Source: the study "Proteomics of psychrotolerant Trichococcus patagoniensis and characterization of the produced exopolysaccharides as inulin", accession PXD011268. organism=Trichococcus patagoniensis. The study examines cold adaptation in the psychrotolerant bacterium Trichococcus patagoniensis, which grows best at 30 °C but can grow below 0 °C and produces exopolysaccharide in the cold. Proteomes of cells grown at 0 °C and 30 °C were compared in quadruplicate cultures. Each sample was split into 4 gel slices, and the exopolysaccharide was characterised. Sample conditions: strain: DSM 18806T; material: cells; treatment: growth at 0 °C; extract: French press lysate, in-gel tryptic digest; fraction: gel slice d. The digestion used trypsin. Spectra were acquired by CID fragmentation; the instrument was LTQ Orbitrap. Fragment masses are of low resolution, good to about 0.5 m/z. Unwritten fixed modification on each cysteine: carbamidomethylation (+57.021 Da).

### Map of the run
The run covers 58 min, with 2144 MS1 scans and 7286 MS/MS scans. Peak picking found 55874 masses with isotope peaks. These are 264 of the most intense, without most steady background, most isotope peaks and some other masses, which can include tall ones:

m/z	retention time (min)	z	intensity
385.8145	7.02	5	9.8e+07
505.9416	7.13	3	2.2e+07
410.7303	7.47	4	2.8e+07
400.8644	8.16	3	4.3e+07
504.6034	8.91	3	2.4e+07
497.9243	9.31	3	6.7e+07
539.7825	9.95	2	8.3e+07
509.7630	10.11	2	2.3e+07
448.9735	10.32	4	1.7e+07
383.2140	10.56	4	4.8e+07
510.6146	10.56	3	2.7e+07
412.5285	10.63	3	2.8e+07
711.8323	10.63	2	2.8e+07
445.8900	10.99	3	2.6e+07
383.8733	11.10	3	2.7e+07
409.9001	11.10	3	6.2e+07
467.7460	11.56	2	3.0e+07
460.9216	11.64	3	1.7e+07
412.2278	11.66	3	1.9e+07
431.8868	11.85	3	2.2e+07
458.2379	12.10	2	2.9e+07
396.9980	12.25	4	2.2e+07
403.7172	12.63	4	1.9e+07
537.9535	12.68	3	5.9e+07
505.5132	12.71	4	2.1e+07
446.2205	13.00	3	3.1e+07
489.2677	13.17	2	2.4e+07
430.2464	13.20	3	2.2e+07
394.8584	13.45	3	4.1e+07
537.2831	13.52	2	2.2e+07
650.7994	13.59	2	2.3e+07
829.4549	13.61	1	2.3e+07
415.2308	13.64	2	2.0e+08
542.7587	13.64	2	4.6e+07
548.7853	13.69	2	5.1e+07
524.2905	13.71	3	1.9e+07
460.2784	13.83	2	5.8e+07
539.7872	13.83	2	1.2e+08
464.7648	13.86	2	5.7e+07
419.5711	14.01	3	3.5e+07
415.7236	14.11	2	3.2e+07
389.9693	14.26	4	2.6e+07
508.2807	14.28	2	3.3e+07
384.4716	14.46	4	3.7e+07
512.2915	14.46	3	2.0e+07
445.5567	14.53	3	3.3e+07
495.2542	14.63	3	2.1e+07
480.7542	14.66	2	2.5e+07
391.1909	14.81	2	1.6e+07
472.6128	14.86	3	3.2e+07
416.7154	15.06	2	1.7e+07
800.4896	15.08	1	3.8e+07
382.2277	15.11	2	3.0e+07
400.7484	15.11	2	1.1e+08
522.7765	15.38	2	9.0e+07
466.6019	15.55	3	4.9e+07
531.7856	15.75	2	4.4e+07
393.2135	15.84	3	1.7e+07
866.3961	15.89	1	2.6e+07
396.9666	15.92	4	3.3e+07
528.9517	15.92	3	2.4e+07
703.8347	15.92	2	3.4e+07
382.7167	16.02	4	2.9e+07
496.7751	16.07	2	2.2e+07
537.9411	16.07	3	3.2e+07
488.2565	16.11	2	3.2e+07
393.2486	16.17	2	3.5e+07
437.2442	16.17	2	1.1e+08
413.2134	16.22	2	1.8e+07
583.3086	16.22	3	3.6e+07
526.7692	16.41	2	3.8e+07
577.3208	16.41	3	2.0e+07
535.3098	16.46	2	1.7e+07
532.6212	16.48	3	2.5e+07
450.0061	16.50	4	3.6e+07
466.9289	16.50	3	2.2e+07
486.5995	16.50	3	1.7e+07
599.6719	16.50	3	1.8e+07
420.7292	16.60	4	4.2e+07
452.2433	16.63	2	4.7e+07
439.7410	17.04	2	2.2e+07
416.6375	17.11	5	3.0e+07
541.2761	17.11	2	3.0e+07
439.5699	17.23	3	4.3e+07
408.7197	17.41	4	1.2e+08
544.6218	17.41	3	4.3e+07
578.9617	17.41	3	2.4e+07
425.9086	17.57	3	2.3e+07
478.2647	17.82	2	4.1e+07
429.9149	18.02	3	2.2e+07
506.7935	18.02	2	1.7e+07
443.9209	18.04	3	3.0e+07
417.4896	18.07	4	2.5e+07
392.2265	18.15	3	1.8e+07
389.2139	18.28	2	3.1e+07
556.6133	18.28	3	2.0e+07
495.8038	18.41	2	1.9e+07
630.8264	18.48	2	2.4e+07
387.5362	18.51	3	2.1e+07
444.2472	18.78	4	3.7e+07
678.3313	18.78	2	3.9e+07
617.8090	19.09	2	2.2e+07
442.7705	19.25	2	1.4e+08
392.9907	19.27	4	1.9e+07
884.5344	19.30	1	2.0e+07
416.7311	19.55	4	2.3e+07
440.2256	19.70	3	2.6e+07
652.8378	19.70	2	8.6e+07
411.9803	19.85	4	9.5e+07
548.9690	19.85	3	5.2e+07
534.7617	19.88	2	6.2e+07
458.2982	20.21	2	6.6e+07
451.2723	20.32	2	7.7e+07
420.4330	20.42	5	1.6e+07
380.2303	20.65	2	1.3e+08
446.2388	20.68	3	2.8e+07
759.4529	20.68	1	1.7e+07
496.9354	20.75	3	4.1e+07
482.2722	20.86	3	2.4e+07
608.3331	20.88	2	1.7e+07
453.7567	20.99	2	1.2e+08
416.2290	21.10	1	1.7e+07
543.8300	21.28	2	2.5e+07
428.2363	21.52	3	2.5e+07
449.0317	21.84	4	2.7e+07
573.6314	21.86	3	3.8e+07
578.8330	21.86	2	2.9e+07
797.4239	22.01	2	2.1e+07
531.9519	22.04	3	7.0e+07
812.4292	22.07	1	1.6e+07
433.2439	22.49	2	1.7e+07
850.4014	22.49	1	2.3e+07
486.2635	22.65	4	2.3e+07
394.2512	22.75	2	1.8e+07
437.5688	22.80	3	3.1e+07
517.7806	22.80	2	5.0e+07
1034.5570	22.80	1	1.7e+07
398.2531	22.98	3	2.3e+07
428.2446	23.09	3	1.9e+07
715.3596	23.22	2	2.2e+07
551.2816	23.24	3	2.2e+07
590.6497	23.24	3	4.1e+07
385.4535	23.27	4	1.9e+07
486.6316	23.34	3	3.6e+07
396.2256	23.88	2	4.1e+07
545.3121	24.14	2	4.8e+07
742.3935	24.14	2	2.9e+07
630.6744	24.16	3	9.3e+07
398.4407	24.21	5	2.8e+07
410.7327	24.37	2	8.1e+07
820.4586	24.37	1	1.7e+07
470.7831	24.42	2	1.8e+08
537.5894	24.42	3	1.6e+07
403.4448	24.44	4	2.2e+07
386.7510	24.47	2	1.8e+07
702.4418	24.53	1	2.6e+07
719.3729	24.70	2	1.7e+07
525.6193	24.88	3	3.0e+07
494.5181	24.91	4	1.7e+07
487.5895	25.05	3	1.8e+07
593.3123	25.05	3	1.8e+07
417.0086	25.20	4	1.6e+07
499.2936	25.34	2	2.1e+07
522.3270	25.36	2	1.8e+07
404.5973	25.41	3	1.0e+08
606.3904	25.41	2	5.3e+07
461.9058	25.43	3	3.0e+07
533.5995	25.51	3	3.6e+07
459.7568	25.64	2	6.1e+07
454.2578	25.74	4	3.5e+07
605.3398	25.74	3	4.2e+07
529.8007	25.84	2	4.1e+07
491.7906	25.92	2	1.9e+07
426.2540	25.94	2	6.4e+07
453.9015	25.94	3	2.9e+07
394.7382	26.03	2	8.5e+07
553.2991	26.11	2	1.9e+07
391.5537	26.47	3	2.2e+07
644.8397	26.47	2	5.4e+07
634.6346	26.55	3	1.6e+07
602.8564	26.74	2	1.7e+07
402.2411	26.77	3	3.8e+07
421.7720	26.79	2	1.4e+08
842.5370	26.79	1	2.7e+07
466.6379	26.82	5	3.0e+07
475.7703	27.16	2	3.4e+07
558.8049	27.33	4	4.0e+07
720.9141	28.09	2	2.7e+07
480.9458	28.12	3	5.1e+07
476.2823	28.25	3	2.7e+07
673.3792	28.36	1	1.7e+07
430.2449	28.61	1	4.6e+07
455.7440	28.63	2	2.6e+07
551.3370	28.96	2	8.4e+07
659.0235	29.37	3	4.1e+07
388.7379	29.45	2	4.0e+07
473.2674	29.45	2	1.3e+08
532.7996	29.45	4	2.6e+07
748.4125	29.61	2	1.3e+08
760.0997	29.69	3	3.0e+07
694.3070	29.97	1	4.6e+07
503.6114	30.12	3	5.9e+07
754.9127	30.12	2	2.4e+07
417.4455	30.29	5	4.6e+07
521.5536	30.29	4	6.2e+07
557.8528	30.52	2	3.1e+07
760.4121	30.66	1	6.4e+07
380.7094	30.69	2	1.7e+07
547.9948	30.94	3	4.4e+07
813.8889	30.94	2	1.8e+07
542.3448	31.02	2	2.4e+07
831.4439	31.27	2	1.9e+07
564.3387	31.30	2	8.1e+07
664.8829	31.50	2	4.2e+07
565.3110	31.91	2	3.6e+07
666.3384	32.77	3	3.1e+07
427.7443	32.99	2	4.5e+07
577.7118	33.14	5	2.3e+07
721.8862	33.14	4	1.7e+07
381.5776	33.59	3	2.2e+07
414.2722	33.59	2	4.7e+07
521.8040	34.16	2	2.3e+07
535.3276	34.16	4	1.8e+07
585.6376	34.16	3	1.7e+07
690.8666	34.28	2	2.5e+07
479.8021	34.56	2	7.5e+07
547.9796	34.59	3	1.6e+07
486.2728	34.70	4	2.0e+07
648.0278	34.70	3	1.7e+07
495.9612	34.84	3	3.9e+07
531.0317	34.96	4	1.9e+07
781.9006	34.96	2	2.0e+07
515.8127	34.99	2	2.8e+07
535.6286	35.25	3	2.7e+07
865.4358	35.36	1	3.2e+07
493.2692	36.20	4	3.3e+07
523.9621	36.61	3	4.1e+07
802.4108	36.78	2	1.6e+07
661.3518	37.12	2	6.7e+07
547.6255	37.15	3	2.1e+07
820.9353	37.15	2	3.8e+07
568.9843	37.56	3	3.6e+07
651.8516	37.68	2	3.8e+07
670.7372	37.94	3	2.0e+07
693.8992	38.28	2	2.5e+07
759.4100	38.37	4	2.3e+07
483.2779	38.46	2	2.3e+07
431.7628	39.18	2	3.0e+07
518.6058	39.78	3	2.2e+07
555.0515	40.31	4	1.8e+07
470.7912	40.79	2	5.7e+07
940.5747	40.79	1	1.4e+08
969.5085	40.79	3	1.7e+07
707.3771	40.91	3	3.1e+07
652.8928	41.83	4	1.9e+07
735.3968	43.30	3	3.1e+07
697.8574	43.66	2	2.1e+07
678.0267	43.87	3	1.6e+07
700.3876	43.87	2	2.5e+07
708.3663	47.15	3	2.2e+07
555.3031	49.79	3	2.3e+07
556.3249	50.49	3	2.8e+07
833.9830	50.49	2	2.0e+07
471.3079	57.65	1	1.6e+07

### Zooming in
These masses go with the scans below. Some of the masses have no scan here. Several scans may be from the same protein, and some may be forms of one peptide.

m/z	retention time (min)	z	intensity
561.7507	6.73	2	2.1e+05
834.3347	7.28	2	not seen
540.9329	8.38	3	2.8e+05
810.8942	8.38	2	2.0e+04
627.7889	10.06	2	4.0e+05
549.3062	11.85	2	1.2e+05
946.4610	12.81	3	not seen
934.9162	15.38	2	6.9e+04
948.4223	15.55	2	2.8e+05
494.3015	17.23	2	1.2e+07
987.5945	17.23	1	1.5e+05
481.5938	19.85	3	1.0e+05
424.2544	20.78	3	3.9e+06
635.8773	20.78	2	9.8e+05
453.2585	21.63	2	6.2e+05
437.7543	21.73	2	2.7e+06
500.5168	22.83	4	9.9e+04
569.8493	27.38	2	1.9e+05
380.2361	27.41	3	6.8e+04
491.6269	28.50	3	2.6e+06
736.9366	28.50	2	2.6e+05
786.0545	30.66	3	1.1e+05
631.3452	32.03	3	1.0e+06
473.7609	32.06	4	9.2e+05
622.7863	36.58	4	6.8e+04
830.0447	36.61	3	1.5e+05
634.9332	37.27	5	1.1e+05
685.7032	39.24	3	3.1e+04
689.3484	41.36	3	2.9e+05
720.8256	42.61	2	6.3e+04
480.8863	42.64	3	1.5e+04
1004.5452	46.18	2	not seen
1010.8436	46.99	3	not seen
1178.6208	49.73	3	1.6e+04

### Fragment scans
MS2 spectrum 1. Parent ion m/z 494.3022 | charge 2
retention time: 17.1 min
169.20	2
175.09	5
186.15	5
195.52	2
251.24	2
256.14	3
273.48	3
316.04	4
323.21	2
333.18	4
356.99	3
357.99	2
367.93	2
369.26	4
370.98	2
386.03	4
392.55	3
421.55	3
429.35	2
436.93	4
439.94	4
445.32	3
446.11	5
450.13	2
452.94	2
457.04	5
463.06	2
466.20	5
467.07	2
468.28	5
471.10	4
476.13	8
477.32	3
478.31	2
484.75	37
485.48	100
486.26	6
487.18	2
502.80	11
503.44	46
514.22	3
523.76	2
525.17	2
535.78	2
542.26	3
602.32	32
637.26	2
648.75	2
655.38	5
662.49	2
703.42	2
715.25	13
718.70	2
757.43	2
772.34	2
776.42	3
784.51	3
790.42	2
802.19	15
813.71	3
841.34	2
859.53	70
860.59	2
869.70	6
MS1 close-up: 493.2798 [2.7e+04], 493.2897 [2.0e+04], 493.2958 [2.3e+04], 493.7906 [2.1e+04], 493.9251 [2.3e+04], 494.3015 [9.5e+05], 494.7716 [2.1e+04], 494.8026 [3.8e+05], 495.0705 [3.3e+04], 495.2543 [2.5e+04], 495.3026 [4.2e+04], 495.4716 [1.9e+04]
Peptide call: KGSLVGITGR (0.99)
Source protein: Single-stranded DNA-binding protein (C8U37_11359, A0A2T5IIM9)
Peak identities:
- p-H2O^2+, 485.48
- y9, 859.53
- y5, 503.44
- y6, 602.32
- y8, 802.19
- y7, 715.25
- y1, 175.09
- b2, 186.15
- b5-NH3, 468.28
- b7, 655.38
- y4, 446.11
- y3, 333.18
- b4-NH3, 369.26
- b6, 542.26
- b3-NH3, 256.14
- y8-H2O, 784.51
- b2-NH3, 169.20
- y9 isotope, 860.59

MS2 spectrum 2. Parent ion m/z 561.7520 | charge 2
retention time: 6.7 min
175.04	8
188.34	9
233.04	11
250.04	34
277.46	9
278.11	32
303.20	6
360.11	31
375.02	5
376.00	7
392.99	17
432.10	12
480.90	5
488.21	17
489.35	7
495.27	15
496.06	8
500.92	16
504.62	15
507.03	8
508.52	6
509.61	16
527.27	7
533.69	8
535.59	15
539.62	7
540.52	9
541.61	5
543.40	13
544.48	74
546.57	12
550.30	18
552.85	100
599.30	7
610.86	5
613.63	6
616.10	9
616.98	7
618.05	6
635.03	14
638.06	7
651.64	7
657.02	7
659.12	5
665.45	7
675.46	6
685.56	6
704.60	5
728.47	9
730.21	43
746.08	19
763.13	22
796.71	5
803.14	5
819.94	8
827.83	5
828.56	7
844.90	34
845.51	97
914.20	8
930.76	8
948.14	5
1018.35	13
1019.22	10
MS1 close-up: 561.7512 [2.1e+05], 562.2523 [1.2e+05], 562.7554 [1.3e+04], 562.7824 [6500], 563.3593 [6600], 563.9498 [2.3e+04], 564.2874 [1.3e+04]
Peptide call: NYDNQQGQR (0.99)
Source protein: Single-stranded DNA-binding protein (C8U37_11359, A0A2T5IIM9)
Peak identities:
- p-H2O^2+, 552.85
- y7, 845.51
- y6, 730.21
- a2, 250.04
- b2, 278.11
- y3, 360.11
- b6, 763.13
- b6-NH3, 746.08
- b3, 392.99
- y4, 488.21
- y8^2+, 504.62
- b5, 635.03
- y5, 616.10
- y1, 175.04
- b4, 507.03
- b3-NH3, 376.00
- y4 isotope, 489.35
- y5-NH3, 599.30
- y2, 303.20
- b8, 948.14
- b7-NH3, 803.14
- b3-H2O, 375.02

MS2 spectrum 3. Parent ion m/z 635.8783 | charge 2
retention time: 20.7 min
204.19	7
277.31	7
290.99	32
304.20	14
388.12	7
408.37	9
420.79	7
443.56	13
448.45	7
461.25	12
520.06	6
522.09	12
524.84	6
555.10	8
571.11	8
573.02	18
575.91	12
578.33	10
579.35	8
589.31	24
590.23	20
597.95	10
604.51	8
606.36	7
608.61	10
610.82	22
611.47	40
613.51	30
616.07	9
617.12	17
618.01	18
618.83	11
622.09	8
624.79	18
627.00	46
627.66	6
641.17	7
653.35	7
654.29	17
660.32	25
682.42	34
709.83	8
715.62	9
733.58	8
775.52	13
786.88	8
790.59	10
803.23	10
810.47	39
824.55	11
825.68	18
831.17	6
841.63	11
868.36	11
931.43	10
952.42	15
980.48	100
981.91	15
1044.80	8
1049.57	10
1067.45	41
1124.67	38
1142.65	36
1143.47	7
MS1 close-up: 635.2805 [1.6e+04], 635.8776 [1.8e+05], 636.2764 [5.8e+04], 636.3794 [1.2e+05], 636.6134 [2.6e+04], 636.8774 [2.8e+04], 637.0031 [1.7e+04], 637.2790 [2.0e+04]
Peptide call: LIIRDAQGLSGK (0.99)
Source protein: PH (Pleckstrin Homology) domain-containing protein (C8U37_10571, A0A2T5IMY1)
Peak identities:
- b9, 980.48
- p-H2O^2+, 627.00
- b10, 1067.45
- b5, 611.47
- b7, 810.47
- b11, 1124.67
- b6, 682.42
- y3, 290.99
- y7, 660.32
- y6, 589.31
- y8, 775.52
- y5, 461.25
- b10-H2O, 1049.57
- y9, 931.43
- y10, 1044.80
- y2, 204.19
- y8^2+, 388.12

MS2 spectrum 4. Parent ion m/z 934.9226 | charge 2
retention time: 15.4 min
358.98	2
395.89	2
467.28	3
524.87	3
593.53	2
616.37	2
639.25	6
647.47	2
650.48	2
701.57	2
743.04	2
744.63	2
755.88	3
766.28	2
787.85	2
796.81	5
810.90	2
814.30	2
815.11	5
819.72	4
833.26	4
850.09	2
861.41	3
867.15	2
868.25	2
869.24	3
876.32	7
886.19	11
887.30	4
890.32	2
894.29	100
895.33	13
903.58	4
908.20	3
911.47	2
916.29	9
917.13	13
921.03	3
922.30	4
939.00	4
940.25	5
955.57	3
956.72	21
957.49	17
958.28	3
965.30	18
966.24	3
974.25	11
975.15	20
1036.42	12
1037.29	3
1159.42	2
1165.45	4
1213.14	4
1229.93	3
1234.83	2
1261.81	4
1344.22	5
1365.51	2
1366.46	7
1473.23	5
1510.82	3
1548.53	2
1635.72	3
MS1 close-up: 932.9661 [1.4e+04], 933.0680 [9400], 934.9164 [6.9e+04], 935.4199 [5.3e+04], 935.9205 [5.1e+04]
Peptide call: ETGAGSSNQ[Deamidated]AAPSANFGSSK (0.85); or ETGAGSSN[Deamidated]QAAPSANFGSSK (0.10)
Source protein: Single-stranded DNA-binding protein (C8U37_11359, A0A2T5IIM9)
Peak identities, taking the likeliest candidate:
- y9, 894.29
- b11, 975.15
- y10, 965.30
- y9 isotope, 895.33
- y11, 1036.42
- b10-H2O, 886.19
- y14, 1366.46
- y6, 639.25
- b9-H2O, 815.11
- y12, 1165.45
- b9, 833.26
- y18^2+, 819.72
- y16^2+, 755.88
- y10 isotope, 966.24
- y11 isotope, 1037.29
- b4, 358.98
- b13, 1159.42
- b17, 1548.53

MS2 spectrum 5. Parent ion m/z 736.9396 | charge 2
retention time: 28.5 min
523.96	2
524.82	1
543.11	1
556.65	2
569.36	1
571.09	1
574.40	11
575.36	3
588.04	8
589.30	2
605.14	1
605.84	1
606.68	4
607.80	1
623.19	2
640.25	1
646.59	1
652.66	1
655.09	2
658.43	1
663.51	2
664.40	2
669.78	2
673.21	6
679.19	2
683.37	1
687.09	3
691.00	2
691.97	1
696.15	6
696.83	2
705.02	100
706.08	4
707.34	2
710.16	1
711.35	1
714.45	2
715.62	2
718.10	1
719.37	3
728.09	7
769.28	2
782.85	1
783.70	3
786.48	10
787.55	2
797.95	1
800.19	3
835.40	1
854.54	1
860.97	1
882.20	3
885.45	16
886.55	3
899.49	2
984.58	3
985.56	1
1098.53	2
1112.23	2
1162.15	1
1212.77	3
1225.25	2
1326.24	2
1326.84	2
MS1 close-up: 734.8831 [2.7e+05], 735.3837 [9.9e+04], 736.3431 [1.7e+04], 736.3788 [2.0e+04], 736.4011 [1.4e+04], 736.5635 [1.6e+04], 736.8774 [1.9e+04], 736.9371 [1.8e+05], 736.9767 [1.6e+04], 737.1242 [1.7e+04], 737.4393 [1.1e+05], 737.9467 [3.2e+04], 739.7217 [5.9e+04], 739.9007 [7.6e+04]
Peptide call: M[Oxidation]INNVVLVGRLTK (0.90); or M[Oxidation]INNVVLVGRITK (0.05)
Source protein: Single-stranded DNA-binding protein (C8U37_11359, A0A2T5IIM9)
Peak identities, taking the likeliest candidate:
- y8, 885.45
- y5, 574.40
- y7, 786.48
- b5, 588.04
- y6, 673.21
- y11^2+, 606.68
- y5 isotope, 575.36
- y8 isotope, 886.55
- b6, 687.09
- b8-NH3, 882.20
- y9, 984.58
- y11, 1212.77
- b7, 800.19
- y10, 1098.53
- y7 isotope, 787.55
- y9 isotope, 985.56

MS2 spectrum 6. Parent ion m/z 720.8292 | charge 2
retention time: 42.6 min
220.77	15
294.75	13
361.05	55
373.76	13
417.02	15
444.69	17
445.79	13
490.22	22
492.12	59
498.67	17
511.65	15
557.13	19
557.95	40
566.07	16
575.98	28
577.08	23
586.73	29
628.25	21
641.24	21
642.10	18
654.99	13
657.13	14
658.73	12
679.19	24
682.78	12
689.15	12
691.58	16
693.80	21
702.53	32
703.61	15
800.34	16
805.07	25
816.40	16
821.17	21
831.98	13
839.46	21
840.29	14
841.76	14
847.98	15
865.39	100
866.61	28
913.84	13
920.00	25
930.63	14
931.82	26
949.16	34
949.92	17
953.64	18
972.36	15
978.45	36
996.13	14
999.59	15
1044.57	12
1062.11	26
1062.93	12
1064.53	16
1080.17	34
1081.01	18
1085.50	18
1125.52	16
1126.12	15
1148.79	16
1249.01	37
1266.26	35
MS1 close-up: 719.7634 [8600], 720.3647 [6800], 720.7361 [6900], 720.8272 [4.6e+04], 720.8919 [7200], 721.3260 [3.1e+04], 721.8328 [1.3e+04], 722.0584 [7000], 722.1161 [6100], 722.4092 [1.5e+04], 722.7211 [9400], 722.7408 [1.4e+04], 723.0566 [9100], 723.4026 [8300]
Peptide call: EADFINCVMWR (0.98)
Source protein: Single-stranded DNA-binding protein (C8U37_11359, A0A2T5IIM9)
Peak identities:
- y6, 865.39
- y3, 492.12
- y2, 361.05
- b5-H2O, 557.95
- y7, 978.45
- b10, 1266.26
- b9, 1080.17
- b8, 949.16
- b5, 575.98
- b9 isotope, 1081.01
- y8, 1125.52

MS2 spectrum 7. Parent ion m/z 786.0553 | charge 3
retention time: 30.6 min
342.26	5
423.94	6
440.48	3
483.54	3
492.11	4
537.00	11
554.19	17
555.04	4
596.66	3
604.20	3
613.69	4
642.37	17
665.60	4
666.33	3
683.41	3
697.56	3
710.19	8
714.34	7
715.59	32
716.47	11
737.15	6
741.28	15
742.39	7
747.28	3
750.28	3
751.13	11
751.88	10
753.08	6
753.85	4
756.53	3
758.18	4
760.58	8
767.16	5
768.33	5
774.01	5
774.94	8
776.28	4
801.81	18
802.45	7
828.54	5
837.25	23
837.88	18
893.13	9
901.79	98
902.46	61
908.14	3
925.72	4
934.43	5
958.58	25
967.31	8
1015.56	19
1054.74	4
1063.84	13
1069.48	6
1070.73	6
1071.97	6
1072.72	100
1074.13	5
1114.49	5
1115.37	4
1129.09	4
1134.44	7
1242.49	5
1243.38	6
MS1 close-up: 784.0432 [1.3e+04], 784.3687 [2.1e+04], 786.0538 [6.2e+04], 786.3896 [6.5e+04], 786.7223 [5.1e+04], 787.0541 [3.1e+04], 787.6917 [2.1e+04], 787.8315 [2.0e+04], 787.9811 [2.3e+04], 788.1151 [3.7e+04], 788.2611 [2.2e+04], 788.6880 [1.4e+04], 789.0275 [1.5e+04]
Peptide call: VLNNIEATAFGNDSDVKETYR (0.99)
Source protein: Uncharacterized protein (C8U37_10634, A0A2T5IM57)
Peak identities:
- y19^2+, 1072.72
- y16^2+, 901.79
- y19^3+ or y12^2+, 715.59
- y17^2+, 958.58
- y18^2+, 1015.56
- y14^2+, 801.81
- y15^2+, 837.88
- b5, 554.19
- y11^2+, 642.37
- y19-H2O^2+ or y19-NH3^2+, 1063.84
- y13^2+, 751.13
- y16-H2O^2+, 893.13
- b5 isotope, 555.04
- y20^2+, 1129.09
- b6, 683.41
- b6-NH3, 666.33

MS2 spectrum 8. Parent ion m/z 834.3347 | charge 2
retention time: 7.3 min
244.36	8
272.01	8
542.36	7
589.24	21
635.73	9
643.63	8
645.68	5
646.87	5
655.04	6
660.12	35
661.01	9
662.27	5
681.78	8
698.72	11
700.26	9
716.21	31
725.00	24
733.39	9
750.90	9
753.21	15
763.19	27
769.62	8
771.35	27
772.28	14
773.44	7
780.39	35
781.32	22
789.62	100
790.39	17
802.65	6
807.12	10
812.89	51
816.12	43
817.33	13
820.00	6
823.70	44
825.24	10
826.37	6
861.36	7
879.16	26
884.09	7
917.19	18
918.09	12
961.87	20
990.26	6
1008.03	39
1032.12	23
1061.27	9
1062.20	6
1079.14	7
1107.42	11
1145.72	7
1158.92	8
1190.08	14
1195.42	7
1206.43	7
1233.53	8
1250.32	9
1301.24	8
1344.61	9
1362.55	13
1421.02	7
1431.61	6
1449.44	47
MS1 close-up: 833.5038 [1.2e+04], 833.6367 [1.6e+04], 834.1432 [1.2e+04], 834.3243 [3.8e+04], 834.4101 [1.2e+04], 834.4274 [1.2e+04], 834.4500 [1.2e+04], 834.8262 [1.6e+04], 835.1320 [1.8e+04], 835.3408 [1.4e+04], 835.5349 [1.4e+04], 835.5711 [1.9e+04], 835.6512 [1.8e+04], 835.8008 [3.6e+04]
Peptide call: SDKEEAEQDNSESEA (0.99)
Source protein: S4 domain protein YaaA (C8U37_11354, A0A2T5IIH6)
Peak identities:
- b14^2+, 789.62
- b13, 1449.44
- y9, 1008.03
- b6, 660.12
- y8, 879.16
- b9, 1032.12
- b5, 589.24
- b8, 917.19
- b12, 1362.55
- b8 isotope, 918.09
- p-H2O^2+, 825.24
- y13^2+, 733.39
- y7, 750.90
- b6 isotope, 661.01
- y10-H2O, 1061.27
- b12^2+, 681.78
- b11, 1233.53
- y10, 1079.14
- y8-H2O, 861.36
- y9-H2O, 990.26

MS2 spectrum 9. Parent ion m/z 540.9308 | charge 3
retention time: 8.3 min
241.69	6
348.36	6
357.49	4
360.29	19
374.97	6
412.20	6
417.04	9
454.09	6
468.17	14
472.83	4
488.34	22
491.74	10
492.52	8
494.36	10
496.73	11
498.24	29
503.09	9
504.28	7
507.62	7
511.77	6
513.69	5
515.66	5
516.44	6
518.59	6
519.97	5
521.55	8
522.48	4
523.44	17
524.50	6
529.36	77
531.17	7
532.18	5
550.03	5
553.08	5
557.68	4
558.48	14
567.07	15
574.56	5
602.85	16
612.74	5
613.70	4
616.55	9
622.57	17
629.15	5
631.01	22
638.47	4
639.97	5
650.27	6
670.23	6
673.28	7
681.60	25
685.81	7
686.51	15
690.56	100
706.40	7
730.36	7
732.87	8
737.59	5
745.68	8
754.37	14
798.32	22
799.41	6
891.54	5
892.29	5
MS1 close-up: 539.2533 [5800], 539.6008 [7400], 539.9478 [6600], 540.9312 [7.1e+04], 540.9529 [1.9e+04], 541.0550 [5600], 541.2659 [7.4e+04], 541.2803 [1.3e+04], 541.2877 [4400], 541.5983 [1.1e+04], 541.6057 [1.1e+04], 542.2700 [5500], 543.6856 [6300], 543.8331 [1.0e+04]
Against scan 2, this peptide measures about 498.28 Da heavier. Shared peaks include that scan's y3, y4, y5 and y6. Shifted by that mass: scan 2's b3 to 891.54 (b7 here).
Peptide call: IQTRNYDNQQGQR (0.99)
Source protein: Single-stranded DNA-binding protein (C8U37_11359, A0A2T5IIM9)
Peak identities:
- y11^2+, 690.56
- y11-H2O^2+, 681.60
- y4, 488.34
- y3, 360.29
- b10-H2O^2+, 622.57
- y12^2+, 754.37
- b9-H2O^2+, 558.48
- b8-H2O^2+, 494.36
- y5, 616.55
- y6, 730.36
- b7, 891.54
- y10^2+, 639.97

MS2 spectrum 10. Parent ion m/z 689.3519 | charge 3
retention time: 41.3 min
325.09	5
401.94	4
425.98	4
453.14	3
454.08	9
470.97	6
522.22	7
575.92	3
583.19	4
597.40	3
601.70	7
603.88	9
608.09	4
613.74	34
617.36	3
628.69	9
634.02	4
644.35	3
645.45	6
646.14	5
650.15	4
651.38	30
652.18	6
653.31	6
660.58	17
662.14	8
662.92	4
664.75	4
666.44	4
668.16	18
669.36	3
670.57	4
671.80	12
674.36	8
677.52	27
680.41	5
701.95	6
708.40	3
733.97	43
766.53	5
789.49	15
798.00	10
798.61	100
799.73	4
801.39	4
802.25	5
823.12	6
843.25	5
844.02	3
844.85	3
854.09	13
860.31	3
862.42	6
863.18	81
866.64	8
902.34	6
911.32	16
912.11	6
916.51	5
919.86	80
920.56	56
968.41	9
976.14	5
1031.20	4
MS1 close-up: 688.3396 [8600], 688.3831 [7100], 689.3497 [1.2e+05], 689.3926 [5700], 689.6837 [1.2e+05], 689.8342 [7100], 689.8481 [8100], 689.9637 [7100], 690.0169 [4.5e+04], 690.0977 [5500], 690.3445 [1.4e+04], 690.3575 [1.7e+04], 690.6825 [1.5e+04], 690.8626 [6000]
Peptide call: GGLNEEM[Oxidation]LYQIGEALEKR (0.99)
Source protein: RNA-binding protein (C8U37_101100, A0A2T5IR11)
Peak identities:
- y13^2+, 798.61
- y14^2+, 863.18
- y15^2+, 919.86
- y12^2+, 733.97
- y15^3+, 613.74
- y11-H2O^2+ or y16^3+, 651.38
- y11^2+, 660.58
- y13-H2O^2+, 789.49
- y14-H2O^2+, 854.09
- b5-NH3, 454.08
- y10^2+, 603.88
- b8, 860.31

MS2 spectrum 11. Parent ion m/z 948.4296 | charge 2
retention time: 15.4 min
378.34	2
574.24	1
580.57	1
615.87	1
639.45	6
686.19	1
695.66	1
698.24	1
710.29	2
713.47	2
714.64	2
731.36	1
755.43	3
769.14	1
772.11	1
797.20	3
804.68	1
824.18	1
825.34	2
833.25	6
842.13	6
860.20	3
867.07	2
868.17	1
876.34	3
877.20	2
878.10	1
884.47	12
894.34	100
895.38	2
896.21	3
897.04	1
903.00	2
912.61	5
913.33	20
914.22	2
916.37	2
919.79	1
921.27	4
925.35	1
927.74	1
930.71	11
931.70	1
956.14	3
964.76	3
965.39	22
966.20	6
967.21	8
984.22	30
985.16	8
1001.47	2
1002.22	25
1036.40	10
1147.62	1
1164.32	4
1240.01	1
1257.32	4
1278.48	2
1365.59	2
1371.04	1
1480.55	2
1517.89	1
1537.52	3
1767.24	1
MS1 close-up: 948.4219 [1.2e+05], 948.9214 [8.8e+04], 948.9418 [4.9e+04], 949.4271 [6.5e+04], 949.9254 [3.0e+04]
Compared with scan 4, the neutral mass is about 27.01 Da heavier. Shared peaks include scan 4's y9, y10 and y11. Moved by the same mass, divided by the ion's charge: that scan's b9 to 860.20, b11 to 1002.22, y18^2+ to 833.25.
Peptide call: ETGAGS[Formyl]SNQAAPSANFGSSK (0.75); or ETGAGSS[Formyl]NQAAPSANFGSSK (0.15)
Source protein: Single-stranded DNA-binding protein (C8U37_11359, A0A2T5IIM9)
Peak identities, taking the likeliest candidate:
- y9, 894.34
- b11-H2O, 984.22
- b11, 1002.22
- y10, 965.39
- b10-H2O, 913.33
- y11, 1036.40
- b9-H2O, 842.13
- y18^2+, 833.25
- y10 isotope, 966.20
- b14, 1257.32
- y12, 1164.32
- y8, 797.20
- y9-H2O, 876.34
- y16, 1537.52
- b9, 860.20
- y7, 710.29
- y9 isotope, 895.38

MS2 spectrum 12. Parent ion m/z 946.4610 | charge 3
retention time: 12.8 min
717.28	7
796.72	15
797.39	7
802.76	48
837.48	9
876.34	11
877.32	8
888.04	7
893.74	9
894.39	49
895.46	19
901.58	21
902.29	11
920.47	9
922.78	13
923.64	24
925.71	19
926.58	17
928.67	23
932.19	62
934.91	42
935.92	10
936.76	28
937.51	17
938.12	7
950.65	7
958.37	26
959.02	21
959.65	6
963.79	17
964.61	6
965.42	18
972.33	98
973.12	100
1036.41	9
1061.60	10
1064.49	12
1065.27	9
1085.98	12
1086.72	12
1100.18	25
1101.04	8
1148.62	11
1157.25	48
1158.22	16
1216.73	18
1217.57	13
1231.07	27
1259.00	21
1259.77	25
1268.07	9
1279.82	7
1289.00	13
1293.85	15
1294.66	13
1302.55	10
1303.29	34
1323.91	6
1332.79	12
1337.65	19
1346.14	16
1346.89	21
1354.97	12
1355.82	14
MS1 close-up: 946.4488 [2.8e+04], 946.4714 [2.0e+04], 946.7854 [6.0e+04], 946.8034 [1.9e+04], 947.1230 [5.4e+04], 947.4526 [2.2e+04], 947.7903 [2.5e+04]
Relative to scan 4, this peptide measures about 968.53 Da heavier. The peaks in common include scan 4's y9, y10 and y11.
Peptide call: TTTEQRPRETGAGSSNQAAPSANFGSSK (0.99)
Source protein: Single-stranded DNA-binding protein (C8U37_11359, A0A2T5IIM9)
Peak identities:
- b19^2+, 972.33
- y9, 894.39
- y24^3+, 802.76
- b23^2+, 1157.25
- y20^2+, 934.91
- b22^2+, 1100.18
- b17^2+, 901.58
- y9 isotope, 895.46
- y10, 965.42
- b27^2+, 1346.14
- b21^2+, 1064.49
- b26^2+, 1302.55
- b16^2+, 837.48
- y11, 1036.41
- b6, 717.28

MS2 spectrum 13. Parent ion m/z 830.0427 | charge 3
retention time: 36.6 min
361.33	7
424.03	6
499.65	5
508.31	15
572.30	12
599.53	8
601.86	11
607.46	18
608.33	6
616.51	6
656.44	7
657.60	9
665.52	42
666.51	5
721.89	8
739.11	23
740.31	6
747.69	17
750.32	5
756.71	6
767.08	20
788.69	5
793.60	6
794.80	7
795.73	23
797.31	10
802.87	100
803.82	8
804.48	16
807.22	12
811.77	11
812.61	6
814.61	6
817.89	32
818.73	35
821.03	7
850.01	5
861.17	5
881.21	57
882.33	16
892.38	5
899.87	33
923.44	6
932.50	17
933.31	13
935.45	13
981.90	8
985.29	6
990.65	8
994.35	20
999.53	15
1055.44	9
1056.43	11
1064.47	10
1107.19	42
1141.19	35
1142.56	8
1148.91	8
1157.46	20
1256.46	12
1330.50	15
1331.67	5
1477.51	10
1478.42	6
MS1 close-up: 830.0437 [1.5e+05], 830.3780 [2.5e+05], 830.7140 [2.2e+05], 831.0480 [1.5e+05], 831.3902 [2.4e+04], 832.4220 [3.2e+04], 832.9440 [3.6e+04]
Peptide call: QFTNQAGEREADFINCVM[Oxidation]WR (0.99)
Source protein: Single-stranded DNA-binding protein (C8U37_11359, A0A2T5IIM9)
Peak identities:
- y6, 881.21
- b12-H2O^2+, 665.52
- y18^2+, 1107.19
- y8, 1141.19
- y14^2+, 899.87
- b14-NH3^2+ or b14-H2O^2+, 795.73
- y7, 994.35
- b19^2+, 1157.46
- y5, 767.08
- b16-H2O^2+, 932.50
- b13^2+, 747.69
- b14^2+, 804.48
- y6 isotope, 882.33
- y3, 508.31
- y16^2+, 999.53
- b12-NH3, 1330.50
- y15^2+, 935.45
- y9, 1256.46
- y12^2+, 807.22
- b10-H2O^2+, 572.30
- y17^2+, 1056.43
- b18^2+, 1064.47
- b18-H2O^2+, 1055.44
- b17-H2O^2+, 981.90
- b15^2+, 861.17
- y5-NH3, 750.32
- b12-NH3 isotope, 1331.67

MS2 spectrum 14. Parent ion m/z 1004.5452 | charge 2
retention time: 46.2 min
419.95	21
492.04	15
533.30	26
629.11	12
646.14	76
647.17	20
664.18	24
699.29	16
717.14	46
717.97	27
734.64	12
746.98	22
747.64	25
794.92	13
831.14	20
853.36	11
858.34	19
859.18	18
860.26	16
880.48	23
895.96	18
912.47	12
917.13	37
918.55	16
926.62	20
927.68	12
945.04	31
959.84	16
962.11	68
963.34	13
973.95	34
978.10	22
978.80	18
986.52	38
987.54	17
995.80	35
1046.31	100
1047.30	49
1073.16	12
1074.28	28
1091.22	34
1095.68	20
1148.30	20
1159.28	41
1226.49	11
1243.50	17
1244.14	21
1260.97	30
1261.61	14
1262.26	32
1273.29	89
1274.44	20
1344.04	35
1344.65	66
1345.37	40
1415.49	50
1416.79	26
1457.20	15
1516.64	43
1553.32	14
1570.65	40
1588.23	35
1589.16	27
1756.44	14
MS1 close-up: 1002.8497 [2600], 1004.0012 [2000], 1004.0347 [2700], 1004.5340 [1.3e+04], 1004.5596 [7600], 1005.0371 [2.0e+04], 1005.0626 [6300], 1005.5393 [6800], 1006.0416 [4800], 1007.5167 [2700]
Peptide call: TFNETAANIEGLTLLSVSK (0.99)
Source protein: Thiol peroxidase (Atypical 2-Cys peroxiredoxin) (C8U37_101146, A0A2T5IR83)
Peak identities:
- y10, 1046.31
- y12, 1273.29
- y6, 646.14
- b9, 962.11
- y13, 1344.65
- y14, 1415.49
- y10 isotope, 1047.30
- b7-H2O, 717.14
- y15, 1516.64
- y11, 1159.28
- b13-NH3, 1345.37
- y9, 917.13
- b10, 1091.22
- b10-NH3, 1074.28
- y5, 533.30
- b6, 664.18
- y17^2+, 880.48
- y7, 746.98
- y4, 419.95
- y12 isotope, 1274.44
- b11, 1148.30
- y6 isotope, 647.17
- b8-H2O, 831.14
- y14-H2O^2+, 699.29
- b4, 492.04
- b10-H2O, 1073.16
- y6-NH3, 629.11

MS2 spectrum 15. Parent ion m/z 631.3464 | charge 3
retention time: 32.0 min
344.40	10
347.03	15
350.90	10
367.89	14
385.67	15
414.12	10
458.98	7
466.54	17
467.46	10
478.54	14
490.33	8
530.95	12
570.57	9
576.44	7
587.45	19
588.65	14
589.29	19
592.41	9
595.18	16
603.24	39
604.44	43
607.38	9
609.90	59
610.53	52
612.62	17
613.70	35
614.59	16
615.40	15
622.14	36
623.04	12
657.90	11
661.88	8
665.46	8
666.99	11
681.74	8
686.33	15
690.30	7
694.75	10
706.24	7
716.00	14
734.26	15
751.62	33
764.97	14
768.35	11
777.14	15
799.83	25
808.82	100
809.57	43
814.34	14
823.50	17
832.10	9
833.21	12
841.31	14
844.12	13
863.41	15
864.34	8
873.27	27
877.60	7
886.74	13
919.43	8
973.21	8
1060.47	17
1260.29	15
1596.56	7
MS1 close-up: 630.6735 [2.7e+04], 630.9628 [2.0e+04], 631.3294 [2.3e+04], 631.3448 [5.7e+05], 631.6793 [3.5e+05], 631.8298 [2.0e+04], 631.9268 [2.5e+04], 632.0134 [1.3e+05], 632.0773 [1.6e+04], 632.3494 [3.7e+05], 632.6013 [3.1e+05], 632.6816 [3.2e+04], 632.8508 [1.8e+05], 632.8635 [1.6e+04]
Peptide call: M[Oxidation]KDLQSLSEQILNKTK (0.99)
Source protein: V/A-type H+-transporting ATPase subunit E (C8U37_101251, A0A2T5IRI2)
Peak identities:
- y14^2+, 808.82
- y5, 603.24
- y13^2+, 751.62
- b15^2+ or y15^2+, 873.27
- y10^2+, 587.45
- y9, 1060.47
- y9^2+, 530.95
- y12^2+, 694.75
- y4, 490.33
- b8, 919.43

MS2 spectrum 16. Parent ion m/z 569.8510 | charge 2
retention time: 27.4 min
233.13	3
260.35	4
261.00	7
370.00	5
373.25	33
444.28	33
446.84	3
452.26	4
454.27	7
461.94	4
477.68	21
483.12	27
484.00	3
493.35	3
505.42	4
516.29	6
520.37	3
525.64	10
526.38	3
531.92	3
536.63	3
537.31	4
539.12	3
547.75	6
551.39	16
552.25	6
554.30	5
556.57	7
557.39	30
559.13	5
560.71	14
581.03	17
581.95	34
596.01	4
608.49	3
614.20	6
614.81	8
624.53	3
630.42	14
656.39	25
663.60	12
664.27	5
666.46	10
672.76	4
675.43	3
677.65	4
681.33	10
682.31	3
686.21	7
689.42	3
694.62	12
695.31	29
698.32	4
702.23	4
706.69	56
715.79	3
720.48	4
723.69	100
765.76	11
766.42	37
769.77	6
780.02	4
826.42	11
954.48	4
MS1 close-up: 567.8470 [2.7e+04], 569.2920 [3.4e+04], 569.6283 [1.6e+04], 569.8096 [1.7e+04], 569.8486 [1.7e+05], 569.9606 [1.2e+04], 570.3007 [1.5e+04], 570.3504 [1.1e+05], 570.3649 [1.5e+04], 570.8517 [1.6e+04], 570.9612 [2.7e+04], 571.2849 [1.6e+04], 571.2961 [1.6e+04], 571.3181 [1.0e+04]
Peptide call: AIQGIVIAPTR (0.99)
Source protein: DEAD-box ATP-dependent RNA helicase CshA (cshA, A0A2T5IF61)
Peak identities:
- b8, 766.42
- y3, 373.25
- y4, 444.28
- y5, 557.39
- b7, 695.31
- b5, 483.12
- y6, 656.39
- y9^2+, 477.68
- p-H2O^2+, 560.71
- y8, 826.42
- y9, 954.48
- b5 isotope, 484.00

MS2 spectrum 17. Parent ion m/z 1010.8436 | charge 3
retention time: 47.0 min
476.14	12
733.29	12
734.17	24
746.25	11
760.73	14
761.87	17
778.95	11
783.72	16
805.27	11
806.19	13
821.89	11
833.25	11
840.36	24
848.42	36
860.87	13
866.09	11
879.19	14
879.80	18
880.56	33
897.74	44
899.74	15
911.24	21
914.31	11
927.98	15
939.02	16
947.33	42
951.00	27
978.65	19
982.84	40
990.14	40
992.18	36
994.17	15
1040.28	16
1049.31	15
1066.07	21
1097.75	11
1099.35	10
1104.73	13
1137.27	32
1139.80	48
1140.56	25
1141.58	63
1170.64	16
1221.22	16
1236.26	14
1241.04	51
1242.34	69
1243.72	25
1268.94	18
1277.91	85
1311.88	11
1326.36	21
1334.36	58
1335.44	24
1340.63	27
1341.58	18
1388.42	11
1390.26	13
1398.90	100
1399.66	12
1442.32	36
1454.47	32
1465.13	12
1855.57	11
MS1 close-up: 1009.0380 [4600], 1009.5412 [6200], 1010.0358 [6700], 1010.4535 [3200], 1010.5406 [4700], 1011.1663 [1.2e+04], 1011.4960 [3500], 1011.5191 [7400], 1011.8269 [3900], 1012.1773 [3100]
Peptide call: NYDNQQGQRVYVTEVVADNFTLLESK (0.99)
Source protein: Single-stranded DNA-binding protein (C8U37_11359, A0A2T5IIM9)
Peak identities:
- b24^2+, 1398.90
- b22^2+, 1277.91
- b23^2+, 1334.36
- b15^2+, 897.74
- b16^2+, 947.33
- b17^2+, 982.84
- b25^2+, 1442.32
- b14^2+, 848.42
- y10, 1137.27
- y9, 1066.07
- b22-H2O^2+, 1268.94
- b13^2+ or y14^2+, 783.72
- b21^2+, 1221.22
- b18^2+, 1040.28
- b20^2+, 1170.64
- y9-NH3, 1049.31
- y11, 1236.26
- y4, 476.14
- b12^2+ or y13^2+, 733.29
- y16^2+, 914.31
- y15^2+, 833.25

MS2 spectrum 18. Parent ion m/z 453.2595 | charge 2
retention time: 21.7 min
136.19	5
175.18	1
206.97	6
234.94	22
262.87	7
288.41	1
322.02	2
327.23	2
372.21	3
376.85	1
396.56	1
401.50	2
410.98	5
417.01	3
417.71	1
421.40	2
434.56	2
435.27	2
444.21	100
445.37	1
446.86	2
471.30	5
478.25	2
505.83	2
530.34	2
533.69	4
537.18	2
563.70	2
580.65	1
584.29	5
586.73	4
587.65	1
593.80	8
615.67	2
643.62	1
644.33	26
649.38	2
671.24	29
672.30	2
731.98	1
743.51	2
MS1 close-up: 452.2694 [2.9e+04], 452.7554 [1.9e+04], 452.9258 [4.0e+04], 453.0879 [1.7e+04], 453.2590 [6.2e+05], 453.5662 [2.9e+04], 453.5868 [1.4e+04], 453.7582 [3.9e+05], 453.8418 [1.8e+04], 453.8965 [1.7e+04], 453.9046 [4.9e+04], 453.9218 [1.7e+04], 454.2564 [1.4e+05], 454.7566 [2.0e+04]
Peptide call: AYSIVPGAK (0.98)
Source protein: V/A-type H+-transporting ATPase subunit E (C8U37_101251, A0A2T5IRI2)
Peak identities:
- p-H2O^2+, 444.21
- y7, 671.24
- b2, 234.94
- a2, 206.97
- y5, 471.30
- y6, 584.29
- b4-H2O, 417.01
- y4, 372.21
- b3, 322.02
- y7 isotope, 672.30

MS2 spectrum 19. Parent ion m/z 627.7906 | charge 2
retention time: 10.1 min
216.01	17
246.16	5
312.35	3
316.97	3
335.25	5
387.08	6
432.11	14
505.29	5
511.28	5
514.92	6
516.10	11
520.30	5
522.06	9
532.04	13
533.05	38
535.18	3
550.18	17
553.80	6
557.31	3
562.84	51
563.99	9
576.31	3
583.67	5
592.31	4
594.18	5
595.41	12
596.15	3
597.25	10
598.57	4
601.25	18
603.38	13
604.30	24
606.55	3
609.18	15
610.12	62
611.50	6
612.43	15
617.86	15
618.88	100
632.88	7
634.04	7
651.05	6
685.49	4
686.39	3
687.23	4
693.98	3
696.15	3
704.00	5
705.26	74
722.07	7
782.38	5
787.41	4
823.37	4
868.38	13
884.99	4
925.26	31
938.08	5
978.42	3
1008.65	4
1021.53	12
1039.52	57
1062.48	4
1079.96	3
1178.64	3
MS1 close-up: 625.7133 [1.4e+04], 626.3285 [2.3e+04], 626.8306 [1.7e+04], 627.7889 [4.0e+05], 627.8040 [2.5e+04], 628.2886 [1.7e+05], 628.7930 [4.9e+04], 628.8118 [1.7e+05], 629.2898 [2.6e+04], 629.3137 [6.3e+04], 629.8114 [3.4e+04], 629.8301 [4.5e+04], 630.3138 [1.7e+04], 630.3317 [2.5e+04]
Peptide call: SQNGYTATDAAR (0.99)
Source protein: Zn-dependent protease (C8U37_103134, A0A2T5IPL0)
Peak identities:
- p-H2O^2+, 618.88
- y7, 705.26
- y10, 1039.52
- y5, 533.05
- y9, 925.26
- y6, 604.30
- b5, 550.18
- b2, 216.01
- y4, 432.11
- b5-H2O, 532.04
- y8, 868.38
- y10-H2O, 1021.53
- y5-NH3, 516.10
- a5, 522.06
- b7, 722.07
- b6, 651.05
- b4, 387.08
- y2, 246.16
- y10^2+, 520.30
- y7-H2O, 687.23
- b11-H2O, 1062.48
- b8, 823.37
- y3, 316.97

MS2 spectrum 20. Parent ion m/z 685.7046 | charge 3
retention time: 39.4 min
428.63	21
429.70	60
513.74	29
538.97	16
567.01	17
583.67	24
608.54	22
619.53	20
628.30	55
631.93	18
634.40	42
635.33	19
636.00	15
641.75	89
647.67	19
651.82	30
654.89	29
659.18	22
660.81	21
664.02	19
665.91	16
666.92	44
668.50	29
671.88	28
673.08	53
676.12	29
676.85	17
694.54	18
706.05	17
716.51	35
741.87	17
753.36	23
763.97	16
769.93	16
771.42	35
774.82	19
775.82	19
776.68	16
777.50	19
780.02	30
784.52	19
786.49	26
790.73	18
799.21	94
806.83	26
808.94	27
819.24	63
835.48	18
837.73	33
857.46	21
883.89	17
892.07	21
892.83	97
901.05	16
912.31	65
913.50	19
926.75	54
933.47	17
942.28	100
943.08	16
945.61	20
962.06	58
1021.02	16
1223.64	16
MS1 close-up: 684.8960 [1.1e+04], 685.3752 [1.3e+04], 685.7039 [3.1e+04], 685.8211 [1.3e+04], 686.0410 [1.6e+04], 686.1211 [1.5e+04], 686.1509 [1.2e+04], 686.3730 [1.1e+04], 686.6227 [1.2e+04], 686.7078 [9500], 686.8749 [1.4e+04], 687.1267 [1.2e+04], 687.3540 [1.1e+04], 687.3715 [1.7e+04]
Peptide call: none found

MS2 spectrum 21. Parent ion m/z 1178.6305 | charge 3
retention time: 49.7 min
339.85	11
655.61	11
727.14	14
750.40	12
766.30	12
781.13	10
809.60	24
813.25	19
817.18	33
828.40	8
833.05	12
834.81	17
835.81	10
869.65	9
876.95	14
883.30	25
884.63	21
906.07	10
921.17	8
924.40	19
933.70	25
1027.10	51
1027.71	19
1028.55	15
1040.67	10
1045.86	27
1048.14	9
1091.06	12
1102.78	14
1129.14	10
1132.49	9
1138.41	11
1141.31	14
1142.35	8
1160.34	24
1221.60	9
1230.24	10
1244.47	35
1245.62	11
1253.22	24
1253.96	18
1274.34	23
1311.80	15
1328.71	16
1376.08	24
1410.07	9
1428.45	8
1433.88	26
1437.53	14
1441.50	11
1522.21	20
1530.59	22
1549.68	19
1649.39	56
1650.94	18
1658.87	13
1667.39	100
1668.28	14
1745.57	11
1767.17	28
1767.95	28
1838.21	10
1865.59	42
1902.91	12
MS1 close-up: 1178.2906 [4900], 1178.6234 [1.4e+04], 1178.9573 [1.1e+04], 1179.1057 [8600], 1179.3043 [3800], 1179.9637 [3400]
Peptide call: SVFVIDKEGVLSYSEIVPEIATEPDEAAALAAAK with an M+1 precursor (0.90)
Source protein: Thiol peroxidase (Atypical 2-Cys peroxiredoxin) (C8U37_101146, A0A2T5IR83)
Peak identities:
- y17, 1667.39
- b32-H2O^2+ or b32-NH3^2+, 1649.39
- y11, 1027.10
- b17, 1865.59
- b23-H2O^2+, 1244.47
- b17^2+, 933.70
- b23^2+, 1253.22
- b12, 1274.34
- b29^2+, 1530.59
- b17-H2O^2+, 924.40
- b13, 1437.53
- b20^2+, 1102.78
- y17 isotope, 1668.28
- b21^2+, 1138.41
- y15, 1441.50
- y24^2+, 1230.24
- y21^2+, 1048.14
- y28-NH3^2+, 1428.45

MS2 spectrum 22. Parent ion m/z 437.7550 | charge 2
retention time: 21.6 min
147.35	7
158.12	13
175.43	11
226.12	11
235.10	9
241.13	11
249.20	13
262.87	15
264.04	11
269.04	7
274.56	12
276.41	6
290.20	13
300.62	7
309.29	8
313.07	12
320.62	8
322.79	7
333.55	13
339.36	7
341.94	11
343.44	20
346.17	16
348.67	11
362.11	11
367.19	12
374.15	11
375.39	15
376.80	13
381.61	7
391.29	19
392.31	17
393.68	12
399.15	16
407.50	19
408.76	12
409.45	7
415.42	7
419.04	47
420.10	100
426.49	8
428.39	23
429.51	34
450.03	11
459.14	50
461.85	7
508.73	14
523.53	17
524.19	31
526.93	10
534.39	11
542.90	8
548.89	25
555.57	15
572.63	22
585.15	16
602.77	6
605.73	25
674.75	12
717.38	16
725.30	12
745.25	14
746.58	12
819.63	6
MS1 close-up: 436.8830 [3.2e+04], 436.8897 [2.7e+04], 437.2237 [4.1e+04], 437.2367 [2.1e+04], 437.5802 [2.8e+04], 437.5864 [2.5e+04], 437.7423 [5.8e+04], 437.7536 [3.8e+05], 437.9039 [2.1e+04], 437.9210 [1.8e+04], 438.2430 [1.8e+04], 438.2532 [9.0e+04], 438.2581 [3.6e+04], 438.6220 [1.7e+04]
Peptide call: no reliable match

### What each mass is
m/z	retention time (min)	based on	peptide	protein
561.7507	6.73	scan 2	NYDNQQGQR	Single-stranded DNA-binding protein (A0A2T5IIM9)
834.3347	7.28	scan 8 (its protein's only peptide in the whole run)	SDKEEAEQDNSESEA	S4 domain protein YaaA (A0A2T5IIH6) (rests on one peptide)
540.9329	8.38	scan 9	IQTRNYDNQQGQR	Single-stranded DNA-binding protein (A0A2T5IIM9)
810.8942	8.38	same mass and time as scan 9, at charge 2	IQTRNYDNQQGQR	Single-stranded DNA-binding protein (A0A2T5IIM9)
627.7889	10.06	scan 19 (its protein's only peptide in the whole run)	SQNGYTATDAAR	Zn-dependent protease (A0A2T5IPL0) (rests on one peptide)
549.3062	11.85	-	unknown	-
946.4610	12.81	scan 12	TTTEQRPRETGAGSSNQAAPSANFGSSK	Single-stranded DNA-binding protein (A0A2T5IIM9)
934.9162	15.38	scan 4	ETGAGSSNQ[Deamidated]AAPSANFGSSK (site uncertain)	Single-stranded DNA-binding protein (A0A2T5IIM9)
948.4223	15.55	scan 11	ETGAGS[Formyl]SNQAAPSANFGSSK (site uncertain)	Single-stranded DNA-binding protein (A0A2T5IIM9)
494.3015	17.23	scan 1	KGSLVGITGR	Single-stranded DNA-binding protein (A0A2T5IIM9)
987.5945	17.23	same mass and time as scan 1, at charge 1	KGSLVGITGR	Single-stranded DNA-binding protein (A0A2T5IIM9)
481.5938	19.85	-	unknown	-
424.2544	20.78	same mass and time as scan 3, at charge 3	LIIRDAQGLSGK	PH (Pleckstrin Homology) domain-containing protein (A0A2T5IMY1)
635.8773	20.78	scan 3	LIIRDAQGLSGK	PH (Pleckstrin Homology) domain-containing protein (A0A2T5IMY1)
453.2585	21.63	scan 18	AYSIVPGAK	V/A-type H+-transporting ATPase subunit E (A0A2T5IRI2)
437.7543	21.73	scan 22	unknown	-
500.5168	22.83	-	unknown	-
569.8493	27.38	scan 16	AIQGIVIAPTR	cshA
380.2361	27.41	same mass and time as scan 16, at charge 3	AIQGIVIAPTR	cshA
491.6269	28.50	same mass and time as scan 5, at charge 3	M[Oxidation]INNVVLVGRLTK	Single-stranded DNA-binding protein (A0A2T5IIM9)
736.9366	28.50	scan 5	M[Oxidation]INNVVLVGRLTK	Single-stranded DNA-binding protein (A0A2T5IIM9)
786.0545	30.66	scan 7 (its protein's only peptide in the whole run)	VLNNIEATAFGNDSDVKETYR	Uncharacterized protein (A0A2T5IM57) (rests on one peptide)
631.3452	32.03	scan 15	M[Oxidation]KDLQSLSEQILNKTK	V/A-type H+-transporting ATPase subunit E (A0A2T5IRI2)
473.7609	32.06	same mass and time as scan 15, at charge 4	M[Oxidation]KDLQSLSEQILNKTK	V/A-type H+-transporting ATPase subunit E (A0A2T5IRI2)
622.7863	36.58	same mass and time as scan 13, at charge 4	QFTNQAGEREADFINCVM[Oxidation]WR	Single-stranded DNA-binding protein (A0A2T5IIM9)
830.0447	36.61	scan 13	QFTNQAGEREADFINCVM[Oxidation]WR	Single-stranded DNA-binding protein (A0A2T5IIM9)
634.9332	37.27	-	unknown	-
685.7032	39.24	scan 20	unknown	-
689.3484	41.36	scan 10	GGLNEEM[Oxidation]LYQIGEALEKR	RNA-binding protein (A0A2T5IR11)
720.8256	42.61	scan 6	EADFINCVMWR	Single-stranded DNA-binding protein (A0A2T5IIM9)
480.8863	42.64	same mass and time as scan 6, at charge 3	EADFINCVMWR	Single-stranded DNA-binding protein (A0A2T5IIM9)
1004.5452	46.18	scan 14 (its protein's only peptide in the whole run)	TFNETAANIEGLTLLSVSK	Thiol peroxidase (Atypical 2-Cys peroxiredoxin) (A0A2T5IR83) (rests on one peptide)
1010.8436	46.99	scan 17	NYDNQQGQRVYVTEVVADNFTLLESK	Single-stranded DNA-binding protein (A0A2T5IIM9)
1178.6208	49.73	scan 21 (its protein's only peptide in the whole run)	SVFVIDKEGVLSYSEIVPEIATEPDEAAALAAAK with an M+1 precursor	Thiol peroxidase (Atypical 2-Cys peroxiredoxin) (A0A2T5IR83) (rests on one peptide)

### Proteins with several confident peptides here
- Scans 1, 2, 4, 5, 6, 9, 11, 12, 13 and 17: 9 peptides of Single-stranded DNA-binding protein (C8U37_11359, A0A2T5IIM9). These scans cover residues 1-13, 36-55 and 67-134 of its 183 residues.
- Scans 14 and 21: 2 peptides of Thiol peroxidase (Atypical 2-Cys peroxiredoxin) (C8U37_101146, A0A2T5IR83). These scans cover residues 65-83 and 128-161 of its 164 residues.
- Scans 15 and 18: 2 peptides of V/A-type H+-transporting ATPase subunit E (C8U37_101251, A0A2T5IRI2). These scans cover residues 1-16 and 118-126 of its 196 residues.